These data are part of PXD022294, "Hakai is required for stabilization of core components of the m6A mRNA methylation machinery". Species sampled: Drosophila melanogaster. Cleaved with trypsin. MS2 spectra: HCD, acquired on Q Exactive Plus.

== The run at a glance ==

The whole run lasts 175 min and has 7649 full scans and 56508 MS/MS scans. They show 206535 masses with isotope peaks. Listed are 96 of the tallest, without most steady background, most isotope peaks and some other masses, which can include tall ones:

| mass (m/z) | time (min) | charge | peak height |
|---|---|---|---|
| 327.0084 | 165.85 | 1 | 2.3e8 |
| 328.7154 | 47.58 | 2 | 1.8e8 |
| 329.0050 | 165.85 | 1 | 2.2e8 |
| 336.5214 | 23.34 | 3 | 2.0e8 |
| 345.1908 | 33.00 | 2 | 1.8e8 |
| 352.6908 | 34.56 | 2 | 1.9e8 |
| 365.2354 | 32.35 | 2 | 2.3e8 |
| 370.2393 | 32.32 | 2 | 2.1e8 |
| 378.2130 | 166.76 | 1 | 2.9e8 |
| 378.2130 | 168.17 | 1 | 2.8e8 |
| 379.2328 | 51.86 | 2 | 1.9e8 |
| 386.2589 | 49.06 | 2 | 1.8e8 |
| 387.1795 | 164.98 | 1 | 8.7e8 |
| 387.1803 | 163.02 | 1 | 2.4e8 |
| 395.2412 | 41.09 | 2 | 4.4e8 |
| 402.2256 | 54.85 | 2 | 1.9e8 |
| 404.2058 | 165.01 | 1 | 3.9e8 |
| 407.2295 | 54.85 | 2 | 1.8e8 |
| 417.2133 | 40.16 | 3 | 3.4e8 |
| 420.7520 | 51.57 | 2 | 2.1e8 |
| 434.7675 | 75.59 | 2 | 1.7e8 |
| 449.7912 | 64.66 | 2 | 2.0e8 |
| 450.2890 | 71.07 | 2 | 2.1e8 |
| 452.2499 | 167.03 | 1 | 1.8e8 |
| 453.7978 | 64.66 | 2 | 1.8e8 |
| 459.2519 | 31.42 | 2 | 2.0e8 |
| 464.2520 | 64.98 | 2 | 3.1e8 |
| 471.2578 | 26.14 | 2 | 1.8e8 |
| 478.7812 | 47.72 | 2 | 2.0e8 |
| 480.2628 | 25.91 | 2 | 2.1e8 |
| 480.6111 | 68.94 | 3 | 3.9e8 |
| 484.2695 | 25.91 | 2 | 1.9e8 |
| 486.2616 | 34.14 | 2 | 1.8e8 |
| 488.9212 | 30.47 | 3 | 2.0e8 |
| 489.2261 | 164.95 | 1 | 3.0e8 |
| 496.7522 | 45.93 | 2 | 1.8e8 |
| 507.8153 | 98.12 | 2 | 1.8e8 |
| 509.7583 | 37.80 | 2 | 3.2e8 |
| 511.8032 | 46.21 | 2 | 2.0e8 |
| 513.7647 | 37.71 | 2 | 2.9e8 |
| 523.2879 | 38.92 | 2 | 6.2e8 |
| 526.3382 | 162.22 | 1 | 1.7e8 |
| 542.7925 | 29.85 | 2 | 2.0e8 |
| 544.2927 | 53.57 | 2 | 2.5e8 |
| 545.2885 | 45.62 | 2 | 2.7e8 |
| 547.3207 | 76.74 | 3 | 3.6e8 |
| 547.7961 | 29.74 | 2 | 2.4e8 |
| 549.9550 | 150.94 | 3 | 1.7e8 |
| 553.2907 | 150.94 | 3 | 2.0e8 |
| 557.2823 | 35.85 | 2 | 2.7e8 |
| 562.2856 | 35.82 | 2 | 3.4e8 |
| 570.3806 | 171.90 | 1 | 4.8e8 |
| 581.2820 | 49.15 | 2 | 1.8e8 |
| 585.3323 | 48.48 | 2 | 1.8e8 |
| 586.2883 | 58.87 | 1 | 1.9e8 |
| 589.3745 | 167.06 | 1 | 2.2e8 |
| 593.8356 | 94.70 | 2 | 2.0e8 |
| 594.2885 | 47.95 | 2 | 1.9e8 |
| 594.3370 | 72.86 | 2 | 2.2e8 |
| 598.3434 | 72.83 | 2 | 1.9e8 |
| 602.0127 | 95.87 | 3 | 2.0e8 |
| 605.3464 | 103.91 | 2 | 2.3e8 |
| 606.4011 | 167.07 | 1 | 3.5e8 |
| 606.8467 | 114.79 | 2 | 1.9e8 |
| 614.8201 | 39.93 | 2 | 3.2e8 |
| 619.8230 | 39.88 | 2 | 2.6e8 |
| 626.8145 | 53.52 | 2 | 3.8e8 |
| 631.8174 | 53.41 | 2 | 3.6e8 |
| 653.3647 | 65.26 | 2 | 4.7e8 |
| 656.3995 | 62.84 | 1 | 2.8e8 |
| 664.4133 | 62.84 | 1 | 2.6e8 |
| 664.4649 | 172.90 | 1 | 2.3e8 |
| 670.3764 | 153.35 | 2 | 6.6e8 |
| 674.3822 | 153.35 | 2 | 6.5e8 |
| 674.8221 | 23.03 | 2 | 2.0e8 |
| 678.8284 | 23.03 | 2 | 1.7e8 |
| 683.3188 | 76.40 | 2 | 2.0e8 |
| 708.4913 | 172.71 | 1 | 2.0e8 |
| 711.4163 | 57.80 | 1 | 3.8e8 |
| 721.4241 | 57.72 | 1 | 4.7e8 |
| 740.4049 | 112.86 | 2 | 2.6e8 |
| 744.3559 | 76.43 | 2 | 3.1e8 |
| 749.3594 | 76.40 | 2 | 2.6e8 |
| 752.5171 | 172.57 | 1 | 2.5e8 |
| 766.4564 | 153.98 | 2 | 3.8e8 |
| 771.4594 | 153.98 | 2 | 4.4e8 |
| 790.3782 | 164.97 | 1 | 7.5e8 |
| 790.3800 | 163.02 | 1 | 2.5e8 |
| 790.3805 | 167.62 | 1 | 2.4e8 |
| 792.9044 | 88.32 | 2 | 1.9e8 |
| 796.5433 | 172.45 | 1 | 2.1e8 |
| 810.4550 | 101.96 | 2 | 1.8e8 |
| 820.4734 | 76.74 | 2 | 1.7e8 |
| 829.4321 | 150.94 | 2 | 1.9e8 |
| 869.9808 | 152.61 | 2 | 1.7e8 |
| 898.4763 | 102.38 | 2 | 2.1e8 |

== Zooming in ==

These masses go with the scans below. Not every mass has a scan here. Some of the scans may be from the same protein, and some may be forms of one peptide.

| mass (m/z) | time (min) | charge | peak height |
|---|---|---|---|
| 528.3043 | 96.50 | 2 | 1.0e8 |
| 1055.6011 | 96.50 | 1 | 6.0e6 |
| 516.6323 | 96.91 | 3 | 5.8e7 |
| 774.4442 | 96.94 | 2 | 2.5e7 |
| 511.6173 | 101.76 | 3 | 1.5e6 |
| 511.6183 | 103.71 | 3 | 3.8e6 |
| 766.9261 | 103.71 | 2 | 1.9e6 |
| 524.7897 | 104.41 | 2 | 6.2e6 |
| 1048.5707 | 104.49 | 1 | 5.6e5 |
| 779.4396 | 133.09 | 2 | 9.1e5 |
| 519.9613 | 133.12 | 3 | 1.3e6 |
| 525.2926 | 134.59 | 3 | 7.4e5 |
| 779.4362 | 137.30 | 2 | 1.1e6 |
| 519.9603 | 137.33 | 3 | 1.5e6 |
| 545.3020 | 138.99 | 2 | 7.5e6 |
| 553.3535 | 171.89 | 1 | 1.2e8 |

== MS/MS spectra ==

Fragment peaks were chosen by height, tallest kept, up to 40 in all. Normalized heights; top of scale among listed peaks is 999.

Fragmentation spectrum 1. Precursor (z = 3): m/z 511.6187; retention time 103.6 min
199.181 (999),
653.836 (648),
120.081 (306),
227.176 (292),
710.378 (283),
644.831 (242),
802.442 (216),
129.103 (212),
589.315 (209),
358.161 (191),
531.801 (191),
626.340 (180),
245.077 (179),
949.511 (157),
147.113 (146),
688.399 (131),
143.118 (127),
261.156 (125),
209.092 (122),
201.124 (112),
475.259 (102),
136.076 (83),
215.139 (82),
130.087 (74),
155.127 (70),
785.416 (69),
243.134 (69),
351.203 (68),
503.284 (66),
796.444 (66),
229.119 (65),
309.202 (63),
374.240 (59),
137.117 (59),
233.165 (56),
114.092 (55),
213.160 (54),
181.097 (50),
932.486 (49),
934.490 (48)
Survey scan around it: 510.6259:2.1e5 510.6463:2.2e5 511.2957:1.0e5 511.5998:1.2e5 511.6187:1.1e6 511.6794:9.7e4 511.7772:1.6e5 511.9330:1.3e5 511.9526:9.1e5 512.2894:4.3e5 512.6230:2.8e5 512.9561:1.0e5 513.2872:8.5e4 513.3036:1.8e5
Top candidate: LLQ[Deamidated]DLFNGKELNK
Est. probability: 99%
From: Heat shock 70 kDa protein cognate 4 (Hsc70-4, P11147)
Ion assignments:
199.181 (999) = a2,
653.836 (648) = y11²⁺,
120.081 (306) = imm F,
227.176 (292) = b2,
710.378 (283) = y12²⁺,
644.831 (242) = y11-H2O²⁺,
802.442 (216) = y7,
129.103 (212) = y1-H2O,
589.315 (209) = y10²⁺,
358.161 (191) = internal LQ[Deamidated]D,
531.801 (191) = y9²⁺,
626.340 (180) = ?,
245.077 (179) = internal Q[Deamidated]D,
949.511 (157) = y8,
147.113 (146) = y1,
688.399 (131) = y6,
143.118 (127) = ?,
261.156 (125) = y2,
209.092 (122) = ?,
201.124 (112) = internal DL-CO,
475.259 (102) = y8²⁺,
136.076 (83) = ?,
215.139 (82) = internal LQ[Deamidated]-CO,
130.087 (74) = y1-NH3,
155.127 (70) = ?,
785.416 (69) = y7-NH3,
243.134 (69) = internal LQ[Deamidated],
351.203 (68) = ?,
503.284 (66) = y4,
796.444 (66) = ?,
229.119 (65) = internal DL,
309.202 (63) = ?,
374.240 (59) = y3,
137.117 (59) = ?,
233.165 (56) = ?,
114.092 (55) = ?,
213.160 (54) = ?,
181.097 (50) = ?,
932.486 (49) = y8-NH3,
934.490 (48) = ?

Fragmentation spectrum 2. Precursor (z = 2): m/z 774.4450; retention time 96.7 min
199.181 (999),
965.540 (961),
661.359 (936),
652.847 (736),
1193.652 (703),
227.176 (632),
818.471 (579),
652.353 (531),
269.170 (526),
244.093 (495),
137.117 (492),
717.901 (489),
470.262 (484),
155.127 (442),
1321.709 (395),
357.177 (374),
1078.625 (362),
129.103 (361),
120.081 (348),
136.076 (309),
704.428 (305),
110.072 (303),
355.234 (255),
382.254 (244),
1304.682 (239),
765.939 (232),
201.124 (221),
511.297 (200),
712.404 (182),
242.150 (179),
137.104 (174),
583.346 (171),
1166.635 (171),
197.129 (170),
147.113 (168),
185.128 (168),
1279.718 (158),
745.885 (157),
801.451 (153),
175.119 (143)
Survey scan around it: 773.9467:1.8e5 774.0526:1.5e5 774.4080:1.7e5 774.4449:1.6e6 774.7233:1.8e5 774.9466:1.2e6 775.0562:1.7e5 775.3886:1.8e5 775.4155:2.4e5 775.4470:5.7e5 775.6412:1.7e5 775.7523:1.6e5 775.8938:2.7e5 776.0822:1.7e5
Relative to scan 1, the neutral mass is about 15.04 Da heavier. Shared peaks include that scan's b2. Moved by the same mass, divided by the ion's charge: that scan's y11²⁺ to 661.359, y12²⁺ to 717.901.
Top candidate: LLQDLFNGK[Label:13C(6)15N(2)]ELNK[Label:13C(6)15N(2)]
Est. probability: 99%
From: Heat shock 70 kDa protein cognate 4 (Hsc70-4, P11147)
Ion assignments:
199.181 (999) = a2,
965.540 (961) = y8,
661.359 (936) = y11²⁺,
652.847 (736) = y11-NH3²⁺,
1193.652 (703) = y10,
227.176 (632) = b2,
818.471 (579) = y7,
652.353 (531) = y11-H2O²⁺,
269.170 (526) = y2,
244.093 (495) = internal QD,
137.117 (492) = y1-H2O,
717.901 (489) = y12²⁺,
470.262 (484) = b4,
155.127 (442) = y1,
1321.709 (395) = y11,
357.177 (374) = internal LQD,
1078.625 (362) = y9,
129.103 (361) = ?,
120.081 (348) = imm F,
136.076 (309) = ?,
704.428 (305) = y6,
110.072 (303) = ?,
355.234 (255) = b3,
382.254 (244) = y3,
1304.682 (239) = y11-NH3,
765.939 (232) = ?,
201.124 (221) = ?,
511.297 (200) = y4,
712.404 (182) = b6-H2O,
242.150 (179) = internal LQ,
137.104 (174) = ?,
583.346 (171) = b5,
1166.635 (171) = b10,
197.129 (170) = ?,
147.113 (168) = ?,
185.128 (168) = ?,
1279.718 (158) = b11,
745.885 (157) = ?,
801.451 (153) = y7-NH3,
175.119 (143) = ?

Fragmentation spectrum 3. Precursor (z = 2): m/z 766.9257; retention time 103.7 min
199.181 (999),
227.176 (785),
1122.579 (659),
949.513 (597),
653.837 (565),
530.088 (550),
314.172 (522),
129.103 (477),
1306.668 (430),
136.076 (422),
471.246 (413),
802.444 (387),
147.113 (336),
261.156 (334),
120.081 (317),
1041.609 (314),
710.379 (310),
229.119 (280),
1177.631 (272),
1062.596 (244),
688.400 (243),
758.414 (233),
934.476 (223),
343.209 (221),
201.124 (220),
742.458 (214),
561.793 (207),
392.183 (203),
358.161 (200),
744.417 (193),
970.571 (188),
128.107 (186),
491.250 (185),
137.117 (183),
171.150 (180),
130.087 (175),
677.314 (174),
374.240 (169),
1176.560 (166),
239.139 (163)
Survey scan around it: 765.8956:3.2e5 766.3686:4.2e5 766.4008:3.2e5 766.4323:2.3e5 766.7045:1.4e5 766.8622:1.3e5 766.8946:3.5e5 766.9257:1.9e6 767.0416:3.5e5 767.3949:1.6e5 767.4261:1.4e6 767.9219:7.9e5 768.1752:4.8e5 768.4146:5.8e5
Same neutral mass as scan 1, at another charge and at about the same time. Shared peaks include scan 1's y1, y2, y3, y6, y7, y8, y11²⁺ and y12²⁺.
Top candidate: LLQ[Deamidated]DLFNGKELNK
Est. probability: 90%
From: Heat shock 70 kDa protein cognate 4 (Hsc70-4, P11147)
Ion assignments:
199.181 (999) = a2,
227.176 (785) = b2,
1122.579 (659) = ?,
949.513 (597) = y8,
653.837 (565) = y11²⁺,
530.088 (550) = ?,
314.172 (522) = ?,
129.103 (477) = y1-H2O,
1306.668 (430) = y11,
136.076 (422) = ?,
471.246 (413) = b4,
802.444 (387) = y7,
147.113 (336) = y1,
261.156 (334) = y2,
120.081 (317) = imm F,
1041.609 (314) = ?,
710.379 (310) = y12²⁺,
229.119 (280) = internal DL,
1177.631 (272) = y10,
1062.596 (244) = y9,
688.400 (243) = y6,
758.414 (233) = parent-NH3²⁺,
934.476 (223) = ?,
343.209 (221) = ?,
201.124 (220) = internal DL-CO,
742.458 (214) = ?,
561.793 (207) = ?,
392.183 (203) = ?,
358.161 (200) = internal LQ[Deamidated]D,
744.417 (193) = ?,
970.571 (188) = ?,
128.107 (186) = ?,
491.250 (185) = ?,
137.117 (183) = ?,
171.150 (180) = ?,
130.087 (175) = y1-NH3,
677.314 (174) = ?,
374.240 (169) = y3,
1176.560 (166) = ?,
239.139 (163) = ?

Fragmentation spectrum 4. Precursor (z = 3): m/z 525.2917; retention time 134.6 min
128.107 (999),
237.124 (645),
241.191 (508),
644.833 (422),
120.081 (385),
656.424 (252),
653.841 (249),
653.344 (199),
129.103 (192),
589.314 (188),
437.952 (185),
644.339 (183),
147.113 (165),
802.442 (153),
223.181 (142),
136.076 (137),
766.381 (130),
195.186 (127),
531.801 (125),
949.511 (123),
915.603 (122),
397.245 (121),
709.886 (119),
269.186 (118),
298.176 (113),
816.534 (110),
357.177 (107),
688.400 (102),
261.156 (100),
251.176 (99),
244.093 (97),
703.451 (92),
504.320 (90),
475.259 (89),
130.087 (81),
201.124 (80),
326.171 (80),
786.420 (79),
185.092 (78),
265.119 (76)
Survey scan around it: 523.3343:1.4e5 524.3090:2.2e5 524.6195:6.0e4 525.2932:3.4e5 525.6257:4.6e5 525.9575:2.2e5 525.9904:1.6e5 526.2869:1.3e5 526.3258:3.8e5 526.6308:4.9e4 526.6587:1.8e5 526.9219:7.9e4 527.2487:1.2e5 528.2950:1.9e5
Relative to scan 3, this peptide measures about 41.02 Da heavier. The peaks in common include that scan's y1, y2, y6, y7 and y8.
Top candidate: [Acetyl]-LLQDLFNGKELNK
Est. probability: 85%
From: Heat shock 70 kDa protein cognate 4 (Hsc70-4, P11147)
Ion assignments:
128.107 (999) = a1,
237.124 (645) = ?,
241.191 (508) = a2,
644.833 (422) = y11-NH3²⁺,
120.081 (385) = imm F,
656.424 (252) = ?,
653.841 (249) = y11²⁺+i,
653.344 (199) = y11²⁺,
129.103 (192) = y1-H2O,
589.314 (188) = y10²⁺,
437.952 (185) = ?,
644.339 (183) = y11-H2O²⁺,
147.113 (165) = y1,
802.442 (153) = y7,
223.181 (142) = ?,
136.076 (137) = ?,
766.381 (130) = ?,
195.186 (127) = ?,
531.801 (125) = y9²⁺,
949.511 (123) = y8,
915.603 (122) = ?,
397.245 (121) = b3,
709.886 (119) = y12²⁺,
269.186 (118) = b2,
298.176 (113) = ?,
816.534 (110) = ?,
357.177 (107) = internal LQD,
688.400 (102) = y6,
261.156 (100) = y2,
251.176 (99) = b2-H2O,
244.093 (97) = internal QD,
703.451 (92) = ?,
504.320 (90) = ?,
475.259 (89) = y8²⁺,
130.087 (81) = y1-NH3,
201.124 (80) = ?,
326.171 (80) = ?,
786.420 (79) = ?,
185.092 (78) = ?,
265.119 (76) = ?

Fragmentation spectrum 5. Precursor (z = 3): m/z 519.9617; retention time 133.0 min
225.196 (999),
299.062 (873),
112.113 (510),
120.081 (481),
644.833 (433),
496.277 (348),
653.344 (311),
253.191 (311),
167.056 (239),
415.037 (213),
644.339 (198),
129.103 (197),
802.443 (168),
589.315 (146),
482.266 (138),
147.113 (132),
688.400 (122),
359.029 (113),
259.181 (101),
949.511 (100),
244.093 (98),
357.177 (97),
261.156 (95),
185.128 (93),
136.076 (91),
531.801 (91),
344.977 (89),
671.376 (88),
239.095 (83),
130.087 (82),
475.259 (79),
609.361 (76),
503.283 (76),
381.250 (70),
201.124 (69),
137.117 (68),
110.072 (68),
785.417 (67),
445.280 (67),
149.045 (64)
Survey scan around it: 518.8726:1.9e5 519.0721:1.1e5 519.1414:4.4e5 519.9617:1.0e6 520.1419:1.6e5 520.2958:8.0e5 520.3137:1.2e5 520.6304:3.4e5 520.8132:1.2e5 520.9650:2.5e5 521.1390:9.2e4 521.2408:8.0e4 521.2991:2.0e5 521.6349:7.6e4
Compared with scan 4, this peptide measures about 15.99 Da lighter. Shared peaks include that scan's y2, y6, y7, y8, y8²⁺, y9²⁺, y10²⁺ and y11²⁺. Moved by the same mass: that scan's b2 to 253.191, b3 to 381.250.
Top candidate: [Delta:H(2)C(2)]-LLQDLFNGKELNK
Est. probability: 85%
From: Heat shock 70 kDa protein cognate 4 (Hsc70-4, P11147)
Ion assignments:
225.196 (999) = a2,
299.062 (873) = ?,
112.113 (510) = a1,
120.081 (481) = imm F,
644.833 (433) = y11-NH3²⁺,
496.277 (348) = b4,
653.344 (311) = y11²⁺,
253.191 (311) = b2,
167.056 (239) = ?,
415.037 (213) = ?,
644.339 (198) = y11-H2O²⁺,
129.103 (197) = y1-H2O,
802.443 (168) = y7,
589.315 (146) = y10²⁺,
482.266 (138) = ?,
147.113 (132) = y1,
688.400 (122) = y6,
359.029 (113) = ?,
259.181 (101) = ?,
949.511 (100) = y8,
244.093 (98) = internal QD,
357.177 (97) = internal LQD,
261.156 (95) = y2,
185.128 (93) = ?,
136.076 (91) = ?,
531.801 (91) = y9²⁺,
344.977 (89) = ?,
671.376 (88) = y6-NH3,
239.095 (83) = ?,
130.087 (82) = y1-NH3,
475.259 (79) = y8²⁺,
609.361 (76) = b5,
503.283 (76) = y4,
381.250 (70) = b3,
201.124 (69) = ?,
137.117 (68) = ?,
110.072 (68) = ?,
785.417 (67) = y7-NH3,
445.280 (67) = ?,
149.045 (64) = ?

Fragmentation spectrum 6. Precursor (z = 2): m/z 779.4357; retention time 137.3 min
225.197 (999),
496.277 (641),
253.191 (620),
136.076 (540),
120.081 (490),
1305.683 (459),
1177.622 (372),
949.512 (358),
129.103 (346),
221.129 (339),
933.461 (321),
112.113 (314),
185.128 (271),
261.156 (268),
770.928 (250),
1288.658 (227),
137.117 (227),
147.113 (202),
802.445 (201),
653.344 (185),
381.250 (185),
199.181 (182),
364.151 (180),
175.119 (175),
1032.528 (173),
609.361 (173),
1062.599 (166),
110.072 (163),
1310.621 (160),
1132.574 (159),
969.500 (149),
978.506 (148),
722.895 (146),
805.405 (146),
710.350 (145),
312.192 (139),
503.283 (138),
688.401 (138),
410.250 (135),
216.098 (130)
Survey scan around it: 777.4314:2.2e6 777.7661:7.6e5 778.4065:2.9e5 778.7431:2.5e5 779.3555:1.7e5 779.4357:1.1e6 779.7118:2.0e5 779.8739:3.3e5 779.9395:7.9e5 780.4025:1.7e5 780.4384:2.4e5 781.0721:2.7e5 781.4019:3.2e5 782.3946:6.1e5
Top candidate: [Delta:H(2)C(2)]-LLQDLFNGKELNK
Est. probability: 40%
From: Heat shock 70 kDa protein cognate 4 (Hsc70-4, P11147), if the peptide is right
Ion assignments:
225.197 (999) = a2,
496.277 (641) = b4,
253.191 (620) = b2,
136.076 (540) = ?,
120.081 (490) = imm F,
1305.683 (459) = y11,
1177.622 (372) = y10,
949.512 (358) = y8,
129.103 (346) = y1-H2O,
221.129 (339) = ?,
933.461 (321) = ?,
112.113 (314) = a1,
185.128 (271) = ?,
261.156 (268) = y2,
770.928 (250) = parent-NH3²⁺,
1288.658 (227) = y11-NH3,
137.117 (227) = ?,
147.113 (202) = y1,
802.445 (201) = y7,
653.344 (185) = y11²⁺,
381.250 (185) = b3,
199.181 (182) = ?,
364.151 (180) = ?,
175.119 (175) = ?,
1032.528 (173) = ?,
609.361 (173) = b5,
1062.599 (166) = y9,
110.072 (163) = ?,
1310.621 (160) = ?,
1132.574 (159) = ?,
969.500 (149) = ?,
978.506 (148) = ?,
722.895 (146) = ?,
805.405 (146) = ?,
710.350 (145) = ?,
312.192 (139) = ?,
503.283 (138) = y4,
688.401 (138) = y6,
410.250 (135) = ?,
216.098 (130) = ?

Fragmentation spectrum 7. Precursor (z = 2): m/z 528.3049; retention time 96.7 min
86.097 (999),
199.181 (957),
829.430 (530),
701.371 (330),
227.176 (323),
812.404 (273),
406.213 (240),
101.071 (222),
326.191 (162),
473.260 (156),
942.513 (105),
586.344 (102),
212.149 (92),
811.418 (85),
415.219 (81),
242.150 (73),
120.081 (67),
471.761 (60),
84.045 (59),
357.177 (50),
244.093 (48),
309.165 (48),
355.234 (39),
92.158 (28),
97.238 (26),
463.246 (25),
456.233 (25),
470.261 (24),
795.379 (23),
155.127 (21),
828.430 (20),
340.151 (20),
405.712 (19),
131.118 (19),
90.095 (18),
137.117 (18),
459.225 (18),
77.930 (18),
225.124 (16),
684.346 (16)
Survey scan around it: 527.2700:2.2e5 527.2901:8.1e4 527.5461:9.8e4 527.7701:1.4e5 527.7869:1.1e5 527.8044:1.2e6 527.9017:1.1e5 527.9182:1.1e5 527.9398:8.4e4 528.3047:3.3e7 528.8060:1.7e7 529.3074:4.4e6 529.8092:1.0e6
Against scan 2, the neutral mass is about 492.28 Da lighter. Shared peaks include scan 2's b2, b3, b4 and y1. Shifted by that mass: scan 2's y6 to 212.149 (y2 here), y7 to 326.191 (y3 here), y8 to 473.260 (y4 here), y9 to 586.344 (y5 here), y10 to 701.371 (y6 here).
Top candidate: LLQDLFNGK[Label:13C(6)15N(2)]
Est. probability: 99%
From: Heat shock 70 kDa protein cognate 4 (Hsc70-4, P11147)
Ion assignments:
86.097 (999) = imm L/I,
199.181 (957) = a2,
829.430 (530) = y7,
701.371 (330) = y6,
227.176 (323) = b2,
812.404 (273) = y7-NH3,
406.213 (240) = y7-H2O²⁺,
101.071 (222) = imm Q,
326.191 (162) = y3,
473.260 (156) = y4,
942.513 (105) = y8,
586.344 (102) = y5,
212.149 (92) = y2,
811.418 (85) = y7-H2O,
415.219 (81) = y7²⁺,
242.150 (73) = internal LQ,
120.081 (67) = imm F,
471.761 (60) = y8²⁺,
84.045 (59) = imm Q-NH3,
357.177 (50) = internal LQD,
244.093 (48) = internal QD,
309.165 (48) = y3-NH3,
355.234 (39) = b3,
92.158 (28) = ?,
97.238 (26) = ?,
463.246 (25) = y8-NH3²⁺,
456.233 (25) = y4-NH3,
470.261 (24) = b4,
795.379 (23) = ?,
155.127 (21) = y1,
828.430 (20) = ?,
340.151 (20) = ?,
405.712 (19) = ?,
131.118 (19) = ?,
90.095 (18) = ?,
137.117 (18) = y1-H2O,
459.225 (18) = ?,
77.930 (18) = ?,
225.124 (16) = ?,
684.346 (16) = y6-NH3

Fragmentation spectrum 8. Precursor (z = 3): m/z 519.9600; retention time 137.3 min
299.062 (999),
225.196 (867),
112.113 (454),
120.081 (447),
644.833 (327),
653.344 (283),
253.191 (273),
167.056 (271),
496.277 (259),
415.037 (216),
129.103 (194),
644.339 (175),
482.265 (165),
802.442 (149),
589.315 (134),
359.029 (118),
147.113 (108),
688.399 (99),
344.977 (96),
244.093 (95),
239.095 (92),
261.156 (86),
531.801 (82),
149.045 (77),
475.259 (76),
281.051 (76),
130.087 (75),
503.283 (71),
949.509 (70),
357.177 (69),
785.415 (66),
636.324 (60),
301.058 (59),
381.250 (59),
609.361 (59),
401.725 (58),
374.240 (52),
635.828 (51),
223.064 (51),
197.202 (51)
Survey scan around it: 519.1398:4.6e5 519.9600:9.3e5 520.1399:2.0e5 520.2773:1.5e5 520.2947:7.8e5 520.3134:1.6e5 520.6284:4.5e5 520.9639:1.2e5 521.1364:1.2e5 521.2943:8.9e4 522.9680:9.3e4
Same precursor as scan 5, but 4 min later. Shared peaks include that scan's y4, y6, y7, y8, y8²⁺, y9²⁺, y10²⁺ and y11²⁺.
Top candidate: [Delta:H(2)C(2)]-LLQDLFNGKELNK
Est. probability: 85%
From: Heat shock 70 kDa protein cognate 4 (Hsc70-4, P11147)
Ion assignments:
299.062 (999) = ?,
225.196 (867) = a2,
112.113 (454) = a1,
120.081 (447) = imm F,
644.833 (327) = y11-NH3²⁺,
653.344 (283) = y11²⁺,
253.191 (273) = b2,
167.056 (271) = ?,
496.277 (259) = b4,
415.037 (216) = ?,
129.103 (194) = y1-H2O,
644.339 (175) = y11-H2O²⁺,
482.265 (165) = ?,
802.442 (149) = y7,
589.315 (134) = y10²⁺,
359.029 (118) = ?,
147.113 (108) = y1,
688.399 (99) = y6,
344.977 (96) = ?,
244.093 (95) = internal QD,
239.095 (92) = ?,
261.156 (86) = y2,
531.801 (82) = y9²⁺,
149.045 (77) = ?,
475.259 (76) = y8²⁺,
281.051 (76) = ?,
130.087 (75) = y1-NH3,
503.283 (71) = y4,
949.509 (70) = y8,
357.177 (69) = internal LQD,
785.415 (66) = y7-NH3,
636.324 (60) = ?,
301.058 (59) = ?,
381.250 (59) = b3,
609.361 (59) = b5,
401.725 (58) = y7²⁺,
374.240 (52) = y3,
635.828 (51) = ?,
223.064 (51) = ?,
197.202 (51) = ?

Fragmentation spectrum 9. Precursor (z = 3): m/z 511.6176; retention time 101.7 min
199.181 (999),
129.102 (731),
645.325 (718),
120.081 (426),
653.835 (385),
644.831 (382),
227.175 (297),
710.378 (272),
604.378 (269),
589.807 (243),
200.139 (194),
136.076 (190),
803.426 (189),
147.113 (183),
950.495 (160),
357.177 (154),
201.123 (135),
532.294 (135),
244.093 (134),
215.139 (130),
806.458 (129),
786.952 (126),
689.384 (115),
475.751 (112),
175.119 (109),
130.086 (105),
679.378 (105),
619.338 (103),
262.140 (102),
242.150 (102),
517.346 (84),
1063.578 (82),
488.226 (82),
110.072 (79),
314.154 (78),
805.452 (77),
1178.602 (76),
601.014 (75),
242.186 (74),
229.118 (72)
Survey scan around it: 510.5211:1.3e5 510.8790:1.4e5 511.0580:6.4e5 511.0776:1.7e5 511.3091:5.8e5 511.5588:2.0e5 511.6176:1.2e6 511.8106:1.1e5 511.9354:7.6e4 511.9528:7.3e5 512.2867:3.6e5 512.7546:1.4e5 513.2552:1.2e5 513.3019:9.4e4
Same precursor as scan 1, but 2 min earlier. A modification may sit on another residue here, which would move the fragments between the two sites. The peaks in common include scan 1's b2, y1, y11²⁺ and y12²⁺.
Top candidate: LLQDLFNGKELN[Deamidated]K
Est. probability: 98%
From: Heat shock 70 kDa protein cognate 4 (Hsc70-4, P11147)
Ion assignments:
199.181 (999) = a2,
129.102 (731) = y1-H2O,
645.325 (718) = y11-NH3²⁺,
120.081 (426) = imm F,
653.835 (385) = y11²⁺,
644.831 (382) = y11-H2O²⁺,
227.175 (297) = b2,
710.378 (272) = y12²⁺,
604.378 (269) = ?,
589.807 (243) = y10²⁺,
200.139 (194) = ?,
136.076 (190) = ?,
803.426 (189) = y7,
147.113 (183) = y1,
950.495 (160) = y8,
357.177 (154) = internal LQD,
201.123 (135) = internal DL-CO,
532.294 (135) = y9²⁺,
244.093 (134) = internal QD,
215.139 (130) = ?,
806.458 (129) = ?,
786.952 (126) = ?,
689.384 (115) = y6,
475.751 (112) = y8²⁺,
175.119 (109) = ?,
130.086 (105) = y1-NH3,
679.378 (105) = ?,
619.338 (103) = ?,
262.140 (102) = y2,
242.150 (102) = internal LQ,
517.346 (84) = ?,
1063.578 (82) = y9,
488.226 (82) = ?,
110.072 (79) = ?,
314.154 (78) = ?,
805.452 (77) = ?,
1178.602 (76) = y10,
601.014 (75) = ?,
242.186 (74) = ?,
229.118 (72) = internal DL

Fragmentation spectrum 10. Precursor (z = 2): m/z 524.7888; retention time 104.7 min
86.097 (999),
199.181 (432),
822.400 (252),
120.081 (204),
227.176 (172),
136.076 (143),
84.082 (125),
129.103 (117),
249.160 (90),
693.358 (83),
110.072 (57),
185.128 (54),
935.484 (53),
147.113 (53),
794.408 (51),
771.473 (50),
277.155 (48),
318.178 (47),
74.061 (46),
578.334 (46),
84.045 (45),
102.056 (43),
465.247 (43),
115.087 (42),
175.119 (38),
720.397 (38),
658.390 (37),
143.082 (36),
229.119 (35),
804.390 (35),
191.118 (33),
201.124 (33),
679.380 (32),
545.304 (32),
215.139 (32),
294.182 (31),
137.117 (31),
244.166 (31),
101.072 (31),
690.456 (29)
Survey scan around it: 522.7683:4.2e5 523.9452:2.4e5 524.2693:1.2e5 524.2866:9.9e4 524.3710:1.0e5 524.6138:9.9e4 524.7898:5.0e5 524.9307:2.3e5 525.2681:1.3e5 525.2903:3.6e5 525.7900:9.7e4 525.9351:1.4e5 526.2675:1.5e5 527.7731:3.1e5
Against scan 1, the neutral mass is about 484.27 Da lighter. Recurring here: scan 1's b2 and y1. Moved by the same mass: scan 1's y7 to 318.178 (y3 here), y8 to 465.247 (y4 here).
Top candidate: LLQ[Deamidated]DLFNGK
Est. probability: 99%
From: Heat shock 70 kDa protein cognate 4 (Hsc70-4, P11147)
Ion assignments:
86.097 (999) = imm L/I,
199.181 (432) = a2,
822.400 (252) = y7,
120.081 (204) = imm F,
227.176 (172) = b2,
136.076 (143) = ?,
84.082 (125) = imm K-NH3,
129.103 (117) = y1-H2O,
249.160 (90) = ?,
693.358 (83) = y6,
110.072 (57) = ?,
185.128 (54) = ?,
935.484 (53) = y8,
147.113 (53) = y1,
794.408 (51) = ?,
771.473 (50) = ?,
277.155 (48) = ?,
318.178 (47) = y3,
74.061 (46) = ?,
578.334 (46) = y5,
84.045 (45) = ?,
102.056 (43) = ?,
465.247 (43) = y4,
115.087 (42) = ?,
175.119 (38) = ?,
720.397 (38) = ?,
658.390 (37) = ?,
143.082 (36) = ?,
229.119 (35) = internal DL,
804.390 (35) = y7-H2O,
191.118 (33) = ?,
201.124 (33) = internal DL-CO,
679.380 (32) = ?,
545.304 (32) = ?,
215.139 (32) = ?,
294.182 (31) = ?,
137.117 (31) = ?,
244.166 (31) = ?,
101.072 (31) = ?,
690.456 (29) = ?

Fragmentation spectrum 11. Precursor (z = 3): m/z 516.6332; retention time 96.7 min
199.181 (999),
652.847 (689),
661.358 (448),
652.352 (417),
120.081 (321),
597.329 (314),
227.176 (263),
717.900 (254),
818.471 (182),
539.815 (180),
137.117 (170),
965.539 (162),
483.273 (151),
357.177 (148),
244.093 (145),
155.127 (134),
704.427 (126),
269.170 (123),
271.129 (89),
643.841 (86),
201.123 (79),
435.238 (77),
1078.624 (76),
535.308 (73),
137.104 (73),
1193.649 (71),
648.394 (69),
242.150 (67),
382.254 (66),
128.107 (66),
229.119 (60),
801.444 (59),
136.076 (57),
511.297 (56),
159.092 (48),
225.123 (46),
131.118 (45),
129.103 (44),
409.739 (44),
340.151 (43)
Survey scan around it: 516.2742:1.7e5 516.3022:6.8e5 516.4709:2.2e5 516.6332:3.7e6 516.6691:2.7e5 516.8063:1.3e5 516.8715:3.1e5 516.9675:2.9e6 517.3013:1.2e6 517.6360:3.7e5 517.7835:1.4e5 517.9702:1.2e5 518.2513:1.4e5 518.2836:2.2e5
The same neutral mass as scan 2, in a different charge state and at about the same time. Shared peaks include that scan's y4, y6, y7, y8, y9, y10, y11²⁺ and y12²⁺.
Top candidate: LLQDLFNGK[Label:13C(6)15N(2)]ELNK[Label:13C(6)15N(2)]
Est. probability: 99%
From: Heat shock 70 kDa protein cognate 4 (Hsc70-4, P11147)
Ion assignments:
199.181 (999) = a2,
652.847 (689) = y11-NH3²⁺,
661.358 (448) = y11²⁺,
652.352 (417) = y11-H2O²⁺,
120.081 (321) = imm F,
597.329 (314) = y10²⁺,
227.176 (263) = b2,
717.900 (254) = y12²⁺,
818.471 (182) = y7,
539.815 (180) = y9²⁺,
137.117 (170) = y1-H2O,
965.539 (162) = y8,
483.273 (151) = y8²⁺,
357.177 (148) = internal LQD,
244.093 (145) = internal QD,
155.127 (134) = y1,
704.427 (126) = y6,
269.170 (123) = y2,
271.129 (89) = ?,
643.841 (86) = ?,
201.123 (79) = internal DL-CO,
435.238 (77) = ?,
1078.624 (76) = y9,
535.308 (73) = ?,
137.104 (73) = ?,
1193.649 (71) = y10,
648.394 (69) = ?,
242.150 (67) = internal LQ,
382.254 (66) = y3,
128.107 (66) = ?,
229.119 (60) = internal DL,
801.444 (59) = y7-NH3,
136.076 (57) = ?,
511.297 (56) = y4,
159.092 (48) = ?,
225.123 (46) = ?,
131.118 (45) = ?,
129.103 (44) = ?,
409.739 (44) = y7²⁺,
340.151 (43) = ?

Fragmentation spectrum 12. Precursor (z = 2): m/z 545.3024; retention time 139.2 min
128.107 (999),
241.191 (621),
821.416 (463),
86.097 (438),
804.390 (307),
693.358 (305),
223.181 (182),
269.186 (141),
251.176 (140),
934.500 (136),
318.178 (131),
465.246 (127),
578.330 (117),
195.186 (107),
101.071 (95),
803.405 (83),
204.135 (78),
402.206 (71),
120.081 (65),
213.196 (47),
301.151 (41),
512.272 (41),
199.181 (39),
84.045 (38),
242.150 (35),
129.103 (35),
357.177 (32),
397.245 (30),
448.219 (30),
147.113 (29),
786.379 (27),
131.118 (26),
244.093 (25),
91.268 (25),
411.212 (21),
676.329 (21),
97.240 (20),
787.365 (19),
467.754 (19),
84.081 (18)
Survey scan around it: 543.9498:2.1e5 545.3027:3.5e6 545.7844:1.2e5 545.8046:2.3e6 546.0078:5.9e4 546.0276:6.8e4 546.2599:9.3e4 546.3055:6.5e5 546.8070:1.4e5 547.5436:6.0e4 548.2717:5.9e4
Against scan 4, the neutral mass is about 484.26 Da lighter. Recurring here: that scan's b2, b3 and y1. Moved by the same mass, divided by the ion's charge: that scan's y6 to 204.135 (y2 here), y7 to 318.178 (y3 here), y8 to 465.246 (y4 here), y11²⁺ to 411.212 (y7²⁺ here), y12²⁺ to 467.754 (y8²⁺ here).
Top candidate: [Acetyl]-LLQDLFNGK
Est. probability: 80%
From: Heat shock 70 kDa protein cognate 4 (Hsc70-4, P11147), if the peptide is right
Ion assignments:
128.107 (999) = a1,
241.191 (621) = a2,
821.416 (463) = y7,
86.097 (438) = imm L/I,
804.390 (307) = y7-NH3,
693.358 (305) = y6,
223.181 (182) = ?,
269.186 (141) = b2,
251.176 (140) = b2-H2O,
934.500 (136) = y8,
318.178 (131) = y3,
465.246 (127) = y4,
578.330 (117) = y5,
195.186 (107) = ?,
101.071 (95) = imm Q,
803.405 (83) = y7-H2O,
204.135 (78) = y2,
402.206 (71) = y7-H2O²⁺,
120.081 (65) = imm F,
213.196 (47) = ?,
301.151 (41) = y3-NH3,
512.272 (41) = b4,
199.181 (39) = ?,
84.045 (38) = imm Q-NH3,
242.150 (35) = internal LQ,
129.103 (35) = y1-H2O,
357.177 (32) = internal LQD,
397.245 (30) = b3,
448.219 (30) = y4-NH3,
147.113 (29) = y1,
786.379 (27) = ?,
131.118 (26) = ?,
244.093 (25) = internal QD,
91.268 (25) = ?,
411.212 (21) = y7²⁺,
676.329 (21) = y6-NH3,
97.240 (20) = ?,
787.365 (19) = ?,
467.754 (19) = y8²⁺,
84.081 (18) = imm K-NH3

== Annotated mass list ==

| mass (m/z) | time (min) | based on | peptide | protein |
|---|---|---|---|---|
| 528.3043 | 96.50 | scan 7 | LLQDLFNGK[Label:13C(6)15N(2)] | Hsc70-4 |
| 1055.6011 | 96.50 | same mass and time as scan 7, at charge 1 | LLQDLFNGK[Label:13C(6)15N(2)] | Hsc70-4 |
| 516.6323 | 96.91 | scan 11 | LLQDLFNGK[Label:13C(6)15N(2)]ELNK[Label:13C(6)15N(2)] | Hsc70-4 |
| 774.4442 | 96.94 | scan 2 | LLQDLFNGK[Label:13C(6)15N(2)]ELNK[Label:13C(6)15N(2)] | Hsc70-4 |
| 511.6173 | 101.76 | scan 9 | LLQDLFNGKELN[Deamidated]K | Hsc70-4 |
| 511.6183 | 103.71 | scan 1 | LLQ[Deamidated]DLFNGKELNK | Hsc70-4 |
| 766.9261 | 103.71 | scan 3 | LLQ[Deamidated]DLFNGKELNK | Hsc70-4 |
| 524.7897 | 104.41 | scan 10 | LLQ[Deamidated]DLFNGK | Hsc70-4 |
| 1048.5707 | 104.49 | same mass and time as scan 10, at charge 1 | LLQ[Deamidated]DLFNGK | Hsc70-4 |
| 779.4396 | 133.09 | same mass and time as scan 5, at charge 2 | [Delta:H(2)C(2)]-LLQDLFNGKELNK | Hsc70-4 |
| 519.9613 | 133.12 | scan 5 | [Delta:H(2)C(2)]-LLQDLFNGKELNK | Hsc70-4 |
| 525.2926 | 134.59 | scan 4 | [Acetyl]-LLQDLFNGKELNK | Hsc70-4 |
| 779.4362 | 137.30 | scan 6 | [Delta:H(2)C(2)]-LLQDLFNGKELNK (only a guess) | Hsc70-4, if the peptide is right |
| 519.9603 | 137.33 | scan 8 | [Delta:H(2)C(2)]-LLQDLFNGKELNK | Hsc70-4 |
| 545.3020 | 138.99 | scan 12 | [Acetyl]-LLQDLFNGK (uncertain) | Hsc70-4, if the peptide is right |
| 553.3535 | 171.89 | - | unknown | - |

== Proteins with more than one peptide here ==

- Scans 1, 2, 3, 4, 5, 7, 8, 9, 10 and 11: 2 peptides of Heat shock 70 kDa protein cognate 4 (Hsc70-4, P11147). These scans cover residues 349-361 of its 651 residues. Scans 6 and 12 may belong here too.